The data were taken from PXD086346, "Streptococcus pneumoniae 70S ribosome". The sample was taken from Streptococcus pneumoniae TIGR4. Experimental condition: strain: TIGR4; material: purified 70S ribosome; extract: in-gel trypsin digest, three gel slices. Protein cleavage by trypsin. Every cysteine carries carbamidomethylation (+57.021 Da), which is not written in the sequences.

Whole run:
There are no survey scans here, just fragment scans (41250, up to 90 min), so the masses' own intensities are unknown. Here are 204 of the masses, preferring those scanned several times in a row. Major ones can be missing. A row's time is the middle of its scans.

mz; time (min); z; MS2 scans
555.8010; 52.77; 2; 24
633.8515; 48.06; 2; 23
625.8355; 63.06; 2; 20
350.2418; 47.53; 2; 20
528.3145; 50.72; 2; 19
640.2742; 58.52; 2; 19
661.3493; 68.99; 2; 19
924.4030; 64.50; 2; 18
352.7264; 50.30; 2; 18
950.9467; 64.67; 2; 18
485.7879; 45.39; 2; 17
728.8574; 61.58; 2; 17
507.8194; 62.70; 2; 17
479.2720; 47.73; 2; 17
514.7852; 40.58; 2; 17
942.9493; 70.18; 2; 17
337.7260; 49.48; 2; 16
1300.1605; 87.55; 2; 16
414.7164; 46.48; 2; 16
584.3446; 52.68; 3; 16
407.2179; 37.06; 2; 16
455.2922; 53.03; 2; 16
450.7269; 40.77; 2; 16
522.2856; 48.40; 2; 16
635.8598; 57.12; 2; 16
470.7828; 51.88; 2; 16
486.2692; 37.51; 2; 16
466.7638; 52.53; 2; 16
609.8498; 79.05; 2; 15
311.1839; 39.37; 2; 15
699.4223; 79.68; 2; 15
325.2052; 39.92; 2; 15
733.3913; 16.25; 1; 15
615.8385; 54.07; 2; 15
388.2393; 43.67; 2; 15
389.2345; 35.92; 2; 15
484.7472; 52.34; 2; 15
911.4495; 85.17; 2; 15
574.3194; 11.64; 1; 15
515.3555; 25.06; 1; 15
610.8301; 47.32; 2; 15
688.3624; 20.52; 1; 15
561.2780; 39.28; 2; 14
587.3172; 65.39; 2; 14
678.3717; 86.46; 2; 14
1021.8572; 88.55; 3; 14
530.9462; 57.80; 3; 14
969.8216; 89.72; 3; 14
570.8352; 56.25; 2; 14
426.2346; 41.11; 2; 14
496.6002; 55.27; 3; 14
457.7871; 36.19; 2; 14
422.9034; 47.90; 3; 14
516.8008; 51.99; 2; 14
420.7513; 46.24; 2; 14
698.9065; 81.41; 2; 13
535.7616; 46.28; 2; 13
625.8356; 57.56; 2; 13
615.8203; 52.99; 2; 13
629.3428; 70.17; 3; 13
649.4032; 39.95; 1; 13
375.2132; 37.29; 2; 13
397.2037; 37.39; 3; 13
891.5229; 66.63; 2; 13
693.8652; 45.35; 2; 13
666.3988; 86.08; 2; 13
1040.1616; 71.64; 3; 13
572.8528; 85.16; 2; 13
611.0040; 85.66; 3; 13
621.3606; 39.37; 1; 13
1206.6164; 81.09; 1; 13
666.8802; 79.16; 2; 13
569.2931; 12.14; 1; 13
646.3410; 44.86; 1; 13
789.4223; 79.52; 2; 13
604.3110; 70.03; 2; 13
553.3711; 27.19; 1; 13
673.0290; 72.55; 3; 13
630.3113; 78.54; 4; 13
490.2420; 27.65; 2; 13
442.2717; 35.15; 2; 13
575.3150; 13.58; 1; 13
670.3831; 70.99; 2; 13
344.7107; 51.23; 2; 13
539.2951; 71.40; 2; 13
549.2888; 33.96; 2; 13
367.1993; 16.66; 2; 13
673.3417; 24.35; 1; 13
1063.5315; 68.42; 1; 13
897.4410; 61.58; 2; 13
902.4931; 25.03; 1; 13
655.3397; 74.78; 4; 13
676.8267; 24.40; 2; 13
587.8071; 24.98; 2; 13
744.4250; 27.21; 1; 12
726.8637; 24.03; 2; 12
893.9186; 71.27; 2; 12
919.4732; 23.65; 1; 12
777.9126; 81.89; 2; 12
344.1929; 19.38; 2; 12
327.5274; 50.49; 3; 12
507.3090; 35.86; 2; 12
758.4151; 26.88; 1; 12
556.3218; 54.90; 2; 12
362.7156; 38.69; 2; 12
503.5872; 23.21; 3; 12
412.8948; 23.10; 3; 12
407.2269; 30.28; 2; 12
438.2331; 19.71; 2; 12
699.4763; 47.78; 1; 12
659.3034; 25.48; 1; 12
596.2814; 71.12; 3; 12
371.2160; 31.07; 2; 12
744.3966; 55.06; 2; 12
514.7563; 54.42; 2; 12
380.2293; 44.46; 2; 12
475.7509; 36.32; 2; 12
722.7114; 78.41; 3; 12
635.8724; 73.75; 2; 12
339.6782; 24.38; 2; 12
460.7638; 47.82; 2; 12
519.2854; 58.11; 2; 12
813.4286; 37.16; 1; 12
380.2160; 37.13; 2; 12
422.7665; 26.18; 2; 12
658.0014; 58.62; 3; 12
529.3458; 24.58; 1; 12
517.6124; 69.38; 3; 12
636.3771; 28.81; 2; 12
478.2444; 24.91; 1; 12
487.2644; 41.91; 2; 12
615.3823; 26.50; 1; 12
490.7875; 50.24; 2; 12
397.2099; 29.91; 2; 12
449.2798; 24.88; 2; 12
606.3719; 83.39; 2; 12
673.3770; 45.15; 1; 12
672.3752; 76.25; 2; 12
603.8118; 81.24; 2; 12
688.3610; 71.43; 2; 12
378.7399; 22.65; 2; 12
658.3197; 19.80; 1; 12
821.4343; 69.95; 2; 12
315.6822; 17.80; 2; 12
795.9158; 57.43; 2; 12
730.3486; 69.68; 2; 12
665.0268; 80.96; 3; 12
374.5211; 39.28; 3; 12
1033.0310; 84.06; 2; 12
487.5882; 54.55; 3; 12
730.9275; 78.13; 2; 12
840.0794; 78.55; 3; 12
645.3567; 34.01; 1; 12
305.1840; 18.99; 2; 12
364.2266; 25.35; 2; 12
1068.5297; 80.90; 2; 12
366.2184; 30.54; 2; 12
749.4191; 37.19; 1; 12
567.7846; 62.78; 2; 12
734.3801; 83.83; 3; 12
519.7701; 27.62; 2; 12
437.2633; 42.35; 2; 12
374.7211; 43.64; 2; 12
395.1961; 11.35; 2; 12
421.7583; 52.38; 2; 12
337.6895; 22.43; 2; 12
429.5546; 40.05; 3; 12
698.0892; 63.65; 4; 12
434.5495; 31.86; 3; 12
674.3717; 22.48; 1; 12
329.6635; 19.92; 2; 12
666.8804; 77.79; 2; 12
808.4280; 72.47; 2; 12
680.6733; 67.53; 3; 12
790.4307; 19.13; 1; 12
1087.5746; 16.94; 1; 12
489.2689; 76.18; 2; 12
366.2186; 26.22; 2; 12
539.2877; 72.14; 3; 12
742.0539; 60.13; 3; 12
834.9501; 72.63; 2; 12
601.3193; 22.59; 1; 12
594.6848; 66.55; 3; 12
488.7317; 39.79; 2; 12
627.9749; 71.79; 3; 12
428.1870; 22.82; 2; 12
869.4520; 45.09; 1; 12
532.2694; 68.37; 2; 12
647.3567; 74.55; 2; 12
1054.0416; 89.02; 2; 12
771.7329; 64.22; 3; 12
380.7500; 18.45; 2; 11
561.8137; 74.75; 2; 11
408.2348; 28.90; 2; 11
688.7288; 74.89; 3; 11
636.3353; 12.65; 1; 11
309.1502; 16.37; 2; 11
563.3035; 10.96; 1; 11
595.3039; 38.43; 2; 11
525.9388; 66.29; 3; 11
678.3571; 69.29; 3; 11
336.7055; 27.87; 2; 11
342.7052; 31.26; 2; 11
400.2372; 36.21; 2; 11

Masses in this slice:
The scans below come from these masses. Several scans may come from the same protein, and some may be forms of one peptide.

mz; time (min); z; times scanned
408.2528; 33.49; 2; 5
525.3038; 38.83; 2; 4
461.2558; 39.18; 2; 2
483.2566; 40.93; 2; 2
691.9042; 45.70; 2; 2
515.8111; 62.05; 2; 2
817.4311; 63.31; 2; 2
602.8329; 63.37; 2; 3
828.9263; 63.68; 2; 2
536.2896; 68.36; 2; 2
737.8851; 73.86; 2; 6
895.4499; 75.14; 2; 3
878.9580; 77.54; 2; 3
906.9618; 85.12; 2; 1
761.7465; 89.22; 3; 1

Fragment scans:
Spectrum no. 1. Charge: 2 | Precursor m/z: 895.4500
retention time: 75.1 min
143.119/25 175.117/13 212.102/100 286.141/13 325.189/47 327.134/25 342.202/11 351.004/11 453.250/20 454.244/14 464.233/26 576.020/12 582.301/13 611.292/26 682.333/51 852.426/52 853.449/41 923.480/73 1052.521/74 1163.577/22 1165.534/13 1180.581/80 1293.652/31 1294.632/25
Annotated peaks: a2 at 143.12, y1 at 175.12, int(PN) at 212.10, b3 at 286.14, int(PNL) at 325.19, y4 at 464.23, y5 at 611.29, y6 at 682.33, y8 at 852.43, y9 at 923.48, y10 at 1052.52, y11 at 1180.58, y12 at 1293.65
ID: GIDPNLQEAGIAFGMTR
Assignment confidence: 0.99
Close rivals: none
Source protein: Choline transporter (proWX, A0A0H2URM9)

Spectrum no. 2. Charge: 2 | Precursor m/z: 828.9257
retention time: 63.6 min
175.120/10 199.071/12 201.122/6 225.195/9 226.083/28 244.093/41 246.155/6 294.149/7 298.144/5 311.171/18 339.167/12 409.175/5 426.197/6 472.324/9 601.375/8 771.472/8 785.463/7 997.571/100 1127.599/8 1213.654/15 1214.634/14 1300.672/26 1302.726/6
Annotated peaks: y1 at 175.12, int(IS) at 201.12, b2-H2O at 226.08, b2 at 244.09, y2 at 246.16, b3-H2O at 339.17, b4-H2O at 426.20, y4 at 472.32, y5 at 601.38, y7 at 771.47, y9 at 997.57, y11 at 1213.65, y12 at 1300.67
ID: ENISSEPEAVEIIAR
Assignment confidence: 0.99
Close rivals: none
Source protein: DNA-directed DNA polymerase (dnaX, A0A0H2UPM2)

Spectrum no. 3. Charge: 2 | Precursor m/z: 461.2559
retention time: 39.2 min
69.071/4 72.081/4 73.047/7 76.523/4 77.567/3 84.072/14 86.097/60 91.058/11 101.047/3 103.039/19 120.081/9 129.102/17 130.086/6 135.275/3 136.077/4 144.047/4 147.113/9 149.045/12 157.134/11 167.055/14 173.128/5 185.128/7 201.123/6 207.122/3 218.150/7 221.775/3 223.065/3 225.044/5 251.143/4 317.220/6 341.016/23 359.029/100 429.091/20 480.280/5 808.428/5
Annotated peaks: imm. L/I at 86.10, y1-H2O at 129.10, y1-NH3 at 130.09, imm. Y at 136.08, y1 at 147.11, a2 at 157.13, b2 at 185.13, y3 at 317.22, y4 at 480.28, y7 at 808.43
ID: IAQEYGLK
Assignment confidence: 0.98
Close rivals: none
Source protein: Choline transporter (proWX, A0A0H2URM9)

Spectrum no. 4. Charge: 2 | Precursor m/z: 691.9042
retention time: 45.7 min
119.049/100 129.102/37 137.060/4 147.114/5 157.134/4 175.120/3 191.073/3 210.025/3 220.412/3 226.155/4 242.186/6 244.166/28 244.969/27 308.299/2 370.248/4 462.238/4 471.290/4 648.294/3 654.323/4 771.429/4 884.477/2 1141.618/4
Annotated peaks: y1-H2O at 129.10, y1 at 147.11, y2-H2O at 226.16, b2 at 242.19, y2 at 244.17, b3 at 370.25, y5 at 471.29, y8 at 771.43, y11 at 1141.62
ID: LKQELSNVGAVPK
Assignment confidence: 0.99
Close rivals: none
Source protein: DNA-directed DNA polymerase (dnaX, A0A0H2UPM2)

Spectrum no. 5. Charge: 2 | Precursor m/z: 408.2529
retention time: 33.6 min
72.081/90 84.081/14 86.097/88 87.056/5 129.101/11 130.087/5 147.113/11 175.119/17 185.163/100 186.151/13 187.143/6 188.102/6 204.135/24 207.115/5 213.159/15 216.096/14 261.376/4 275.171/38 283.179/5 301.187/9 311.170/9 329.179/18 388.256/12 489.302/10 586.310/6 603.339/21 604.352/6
Annotated peaks: imm. V at 72.08, imm. K-NH3 at 84.08, imm. L/I at 86.10, imm. N at 87.06, y1-H2O at 129.10, y1-NH3 at 130.09, y1 at 147.11, a2 at 185.16, int(NT-CO) at 188.10, y2 at 204.14, b2 at 213.16, int(NT) at 216.10, y3 at 275.17, int(LNT-H2O) at 311.17, int(LNT) at 329.18, y4 at 388.26, y5 at 489.30, y6-NH3 at 586.31, y6 at 603.34
ID: VLNTLAGK
Assignment confidence: 0.99
Close rivals: none
Source protein: Choline transporter (proWX, A0A0H2URM9)

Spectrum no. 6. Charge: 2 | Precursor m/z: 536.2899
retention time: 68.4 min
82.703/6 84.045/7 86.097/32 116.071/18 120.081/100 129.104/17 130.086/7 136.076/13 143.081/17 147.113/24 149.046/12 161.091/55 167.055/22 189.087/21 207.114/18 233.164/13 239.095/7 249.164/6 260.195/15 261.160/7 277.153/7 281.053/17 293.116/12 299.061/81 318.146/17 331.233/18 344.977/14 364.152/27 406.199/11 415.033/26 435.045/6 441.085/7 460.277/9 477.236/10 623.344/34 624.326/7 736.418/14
Annotated peaks: imm. E-H2O at 84.05, imm. L/I at 86.10, imm. F at 120.08, y1-H2O at 129.10, y1-NH3 at 130.09, imm. Y at 136.08, y1 at 147.11, a2 at 161.09, b2 at 189.09, int(FL-CO) at 233.16, y2 at 260.20, int(FL) at 261.16, int(LY) at 277.15, int(YE) at 293.12, b3-H2O at 318.15, y3 at 331.23, int(YEA) at 364.15, int(LYE) at 406.20, y4 at 460.28, int(LYEA) at 477.24, y5 at 623.34, y6 at 736.42
ID: TSFLYEALK
Assignment confidence: 0.99
Close rivals: none
Source protein: Choline transporter (proWX, A0A0H2URM9)

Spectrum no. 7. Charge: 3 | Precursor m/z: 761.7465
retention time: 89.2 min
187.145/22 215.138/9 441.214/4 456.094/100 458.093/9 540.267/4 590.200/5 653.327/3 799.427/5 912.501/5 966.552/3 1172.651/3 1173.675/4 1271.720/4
Annotated peaks: a2 at 187.15, b2 at 215.14, int(PTQNV) at 540.27, y7 at 799.43, y8 at 912.50, y10 at 1172.65, y11 at 1271.72
ID: TLEEPTQNVVFILATTELHK
Assignment confidence: 0.90
Close rivals: none
Source protein: DNA-directed DNA polymerase (dnaX, A0A0H2UPM2)

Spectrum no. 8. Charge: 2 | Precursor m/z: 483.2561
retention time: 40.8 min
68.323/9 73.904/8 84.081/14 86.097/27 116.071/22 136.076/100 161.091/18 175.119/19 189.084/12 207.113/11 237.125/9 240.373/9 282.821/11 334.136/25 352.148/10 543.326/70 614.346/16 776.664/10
Annotated peaks: imm. L/I at 86.10, imm. Y at 136.08, a2 at 161.09, y1 at 175.12, b2 at 189.08, b3-H2O at 334.14, b3 at 352.15, y5 at 543.33
ID: STYAPSLAR
Assignment confidence: 0.98
Close rivals: none
Source protein: DNA-directed DNA polymerase (dnaX, A0A0H2UPM2)

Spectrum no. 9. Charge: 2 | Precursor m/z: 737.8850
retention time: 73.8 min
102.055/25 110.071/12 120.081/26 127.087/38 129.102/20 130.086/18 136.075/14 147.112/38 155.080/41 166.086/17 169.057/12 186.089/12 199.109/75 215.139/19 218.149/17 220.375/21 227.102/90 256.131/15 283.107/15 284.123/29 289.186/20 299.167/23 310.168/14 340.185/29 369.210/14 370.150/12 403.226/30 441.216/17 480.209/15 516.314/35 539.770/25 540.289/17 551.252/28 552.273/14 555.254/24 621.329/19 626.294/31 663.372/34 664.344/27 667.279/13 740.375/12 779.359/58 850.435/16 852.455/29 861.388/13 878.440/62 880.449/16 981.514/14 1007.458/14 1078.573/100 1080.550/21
Annotated peaks: imm. E at 102.06, y1-H2O at 129.10, y1-NH3 at 130.09, imm. Y at 136.08, y1 at 147.11, int(GPE) at 284.12, int(LAN) at 299.17, int(PEI) at 340.19, y3 at 441.22, y4 at 555.25, y5 at 626.29, y7 at 852.46, y8 at 981.51, y9 at 1078.57
ID: IGPEPEILANMYK
Assignment confidence: 0.80
Close rivals: LGPEPEILANMYK - 0.15
Source protein: Choline transporter (proWX, A0A0H2URM9)

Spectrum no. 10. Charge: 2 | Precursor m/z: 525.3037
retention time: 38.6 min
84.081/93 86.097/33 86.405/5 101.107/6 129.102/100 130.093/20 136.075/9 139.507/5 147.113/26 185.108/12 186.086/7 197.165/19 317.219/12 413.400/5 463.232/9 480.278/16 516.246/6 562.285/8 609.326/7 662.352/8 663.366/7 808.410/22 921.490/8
Relative to scan 3, the neutral mass is about 128.10 Da heavier. Recurring here: scan 3's y1, y3, y4 and y7.
Annotated peaks: imm. K-NH3 at 84.08, imm. L/I at 86.10, a1 at 101.11, y1-H2O at 129.10, imm. Y at 136.08, y1 at 147.11, y3 at 317.22, y4 at 480.28, y5 at 609.33, y7 at 808.41, y8 at 921.49
ID: KIAQEYGLK
Assignment confidence: 0.99
Close rivals: none
Source protein: Choline transporter (proWX, A0A0H2URM9)

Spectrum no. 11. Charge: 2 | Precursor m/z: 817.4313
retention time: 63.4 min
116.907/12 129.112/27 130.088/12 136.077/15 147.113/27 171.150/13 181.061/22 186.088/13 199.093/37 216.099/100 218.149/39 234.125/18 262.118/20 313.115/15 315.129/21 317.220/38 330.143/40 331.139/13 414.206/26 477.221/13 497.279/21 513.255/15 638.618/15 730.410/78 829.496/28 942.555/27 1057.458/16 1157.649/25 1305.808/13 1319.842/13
Annotated peaks: y1-NH3 at 130.09, y1 at 147.11, int(GQ) at 186.09, b2 at 216.10, y2 at 218.15, int(NF-CO) at 234.13, int(NF) at 262.12, b3-NH3 at 313.12, int(GQE) at 315.13, y3 at 317.22, b3 at 330.14, y7 at 730.41, y9 at 942.56, y11 at 1157.65
ID: SQNFSQLVGQEVVAK
Assignment confidence: 0.99
Close rivals: none
Source protein: DNA-directed DNA polymerase (dnaX, A0A0H2UPM2)

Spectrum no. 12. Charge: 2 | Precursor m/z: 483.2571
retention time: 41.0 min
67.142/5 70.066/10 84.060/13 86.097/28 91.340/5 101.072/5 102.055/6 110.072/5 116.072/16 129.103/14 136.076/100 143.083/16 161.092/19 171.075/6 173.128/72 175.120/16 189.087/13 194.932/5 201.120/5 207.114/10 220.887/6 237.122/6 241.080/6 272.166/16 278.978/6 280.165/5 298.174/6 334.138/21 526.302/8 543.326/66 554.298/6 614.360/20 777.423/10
Same precursor as scan 8 and at about the same time. Shared peaks include that scan's b2, y1 and y5.
Annotated peaks: imm. P at 70.07, imm. L/I at 86.10, imm. Y at 136.08, a2 at 161.09, b2-H2O at 171.08, y1 at 175.12, b2 at 189.09, y5(2+) at 272.17, int(PSL-H2O) at 280.17, int(PSL) at 298.17, b3-H2O at 334.14, y5-NH3 at 526.30, y5 at 543.33, y6 at 614.36, y7 at 777.42
ID: STYAPSLAR
Assignment confidence: 0.99
Close rivals: none
Source protein: DNA-directed DNA polymerase (dnaX, A0A0H2UPM2)

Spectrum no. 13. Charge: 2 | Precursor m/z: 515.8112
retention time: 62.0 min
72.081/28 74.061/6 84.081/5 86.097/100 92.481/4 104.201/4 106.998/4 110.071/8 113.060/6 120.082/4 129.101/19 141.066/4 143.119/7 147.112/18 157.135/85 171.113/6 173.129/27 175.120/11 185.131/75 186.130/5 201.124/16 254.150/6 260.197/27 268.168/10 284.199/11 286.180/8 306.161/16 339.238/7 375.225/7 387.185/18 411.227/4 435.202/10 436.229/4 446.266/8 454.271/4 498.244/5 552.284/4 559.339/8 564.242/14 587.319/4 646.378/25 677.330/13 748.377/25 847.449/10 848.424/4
Annotated peaks: imm. V at 72.08, imm. T at 74.06, imm. K-NH3 at 84.08, imm. L/I at 86.10, y1-H2O at 129.10, y1 at 147.11, a2 at 157.14, int(TV-CO) at 173.13, b2 at 185.13, int(TV) at 201.12, y2 at 260.20, b3-H2O at 268.17, b3 at 286.18, y3 at 375.23, int(SLAD) at 387.19, y4 at 446.27, b5-H2O at 454.27, y5 at 559.34, y6 at 646.38
ID: LATVSLADIK
Assignment confidence: 0.99
Close rivals: none
Source protein: DNA-directed DNA polymerase (dnaX, A0A0H2UPM2)
Likely interfering peptide: ALVALEEMR/2 at m/z 516.28, with y1 at 175.12, b3 at 284.20, y2 at 306.16, y3 at 435.20, y4 at 564.24, y5 at 677.33

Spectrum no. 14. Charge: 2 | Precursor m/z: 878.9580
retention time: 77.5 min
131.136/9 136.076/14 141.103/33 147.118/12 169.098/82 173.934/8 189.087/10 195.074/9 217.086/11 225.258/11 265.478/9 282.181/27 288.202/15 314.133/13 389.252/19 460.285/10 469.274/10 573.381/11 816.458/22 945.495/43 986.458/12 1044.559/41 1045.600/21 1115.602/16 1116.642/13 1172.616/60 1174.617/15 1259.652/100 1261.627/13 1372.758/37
Annotated peaks: int(PA-CO) at 141.10, int(PA) at 169.10, a2 at 189.09, int(PAL) at 282.18, y2 at 288.20, b3 at 314.13, y3 at 389.25, y4 at 460.29, y5 at 573.38, y7 at 816.46, y8 at 945.50, y9 at 1044.56, y10 at 1115.60, y11 at 1172.62, y12 at 1259.65, y13 at 1372.76
ID: SEPALSGAVENEIATLR
Assignment confidence: 0.99
Close rivals: none
Source protein: DNA-directed DNA polymerase (dnaX, A0A0H2UPM2)

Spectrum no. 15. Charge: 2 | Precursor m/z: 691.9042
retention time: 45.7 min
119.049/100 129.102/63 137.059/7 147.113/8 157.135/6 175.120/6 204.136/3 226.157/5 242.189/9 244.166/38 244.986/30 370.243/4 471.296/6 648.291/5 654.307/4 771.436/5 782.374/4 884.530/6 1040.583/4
Same precursor as scan 4 and at about the same time. Shared peaks include scan 4's b2, b3, y1, y2, y5 and y8.
Annotated peaks: y1-H2O at 129.10, y1 at 147.11, y2-H2O at 226.16, b2 at 242.19, y2 at 244.17, b3 at 370.24, y5 at 471.30, y8 at 771.44, y9 at 884.53, b10 at 1040.58
ID: LKQELSNVGAVPK
Assignment confidence: 0.99
Close rivals: none
Source protein: DNA-directed DNA polymerase (dnaX, A0A0H2UPM2)

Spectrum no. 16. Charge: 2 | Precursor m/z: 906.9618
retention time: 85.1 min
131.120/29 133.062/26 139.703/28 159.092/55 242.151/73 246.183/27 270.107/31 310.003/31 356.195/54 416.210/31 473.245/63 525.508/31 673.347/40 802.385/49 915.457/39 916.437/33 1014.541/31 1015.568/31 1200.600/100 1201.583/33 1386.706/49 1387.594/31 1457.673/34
Annotated peaks: imm. W at 159.09, b2 at 242.15, int(GPD) at 270.11, b3 at 356.20, y4 at 416.21, y7 at 673.35, y8 at 802.39, y9 at 915.46, y10 at 1014.54, y12 at 1200.60, y13 at 1386.71
ID: LQNAWGEVIESLGGPDK
Assignment confidence: 0.99
Close rivals: none
Source protein: DNA-directed DNA polymerase (dnaX, A0A0H2UPM2)

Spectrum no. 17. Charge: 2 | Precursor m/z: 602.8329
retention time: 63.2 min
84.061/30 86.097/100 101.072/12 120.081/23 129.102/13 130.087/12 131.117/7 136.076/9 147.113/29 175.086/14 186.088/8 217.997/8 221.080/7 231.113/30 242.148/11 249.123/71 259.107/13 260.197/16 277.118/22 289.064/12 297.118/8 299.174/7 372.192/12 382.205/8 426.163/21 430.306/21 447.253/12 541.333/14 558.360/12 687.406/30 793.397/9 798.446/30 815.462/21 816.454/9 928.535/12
Annotated peaks: imm. L/I at 86.10, imm. Q at 101.07, imm. F at 120.08, y1-H2O at 129.10, y1-NH3 at 130.09, y1 at 147.11, int(QG) at 186.09, int(LQ) at 242.15, a2 at 249.12, b2-H2O at 259.11, y2 at 260.20, b2 at 277.12, int(QGL) at 299.17, b3-H2O at 372.19, y4 at 430.31, y5-NH3 at 541.33, y5 at 558.36, y6 at 687.41, y7 at 815.46
ID: EFLQEQGLLK
Assignment confidence: 0.99
Close rivals: none
Source protein: Choline transporter (proWX, A0A0H2URM9)

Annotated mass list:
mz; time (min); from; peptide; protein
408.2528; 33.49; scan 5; VLNTLAGK; proWX
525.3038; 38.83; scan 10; KIAQEYGLK; proWX
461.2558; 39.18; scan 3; IAQEYGLK; proWX
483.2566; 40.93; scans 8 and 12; STYAPSLAR; dnaX
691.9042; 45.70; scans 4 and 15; LKQELSNVGAVPK; dnaX
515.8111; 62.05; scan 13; LATVSLADIK; dnaX
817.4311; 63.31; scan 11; SQNFSQLVGQEVVAK; dnaX
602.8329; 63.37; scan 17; EFLQEQGLLK; proWX
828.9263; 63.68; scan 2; ENISSEPEAVEIIAR; dnaX
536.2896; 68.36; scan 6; TSFLYEALK; proWX
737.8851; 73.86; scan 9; IGPEPEILANMYK (I or L uncertain); proWX
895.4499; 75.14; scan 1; GIDPNLQEAGIAFGMTR; proWX
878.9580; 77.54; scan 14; SEPALSGAVENEIATLR; dnaX
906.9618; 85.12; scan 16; LQNAWGEVIESLGGPDK; dnaX
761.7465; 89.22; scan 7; TLEEPTQNVVFILATTELHK; dnaX

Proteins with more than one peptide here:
- Scans 1, 3, 5, 6, 9, 10 and 17: 7 peptides of Choline transporter (proWX, A0A0H2URM9). These scans cover residues 106-122, 243-255, 275-283, 348-356, 463-470 and 496-505 of its 506 residues.
- Scans 2, 4, 7, 8, 11, 12, 13, 14, 15 and 16: 8 peptides of DNA-directed DNA polymerase (dnaX, A0A0H2UPM2). These scans cover residues 11-25, 110-118, 141-160, 193-207, 325-334, 355-371, 377-389 and 433-449 of its 551 residues.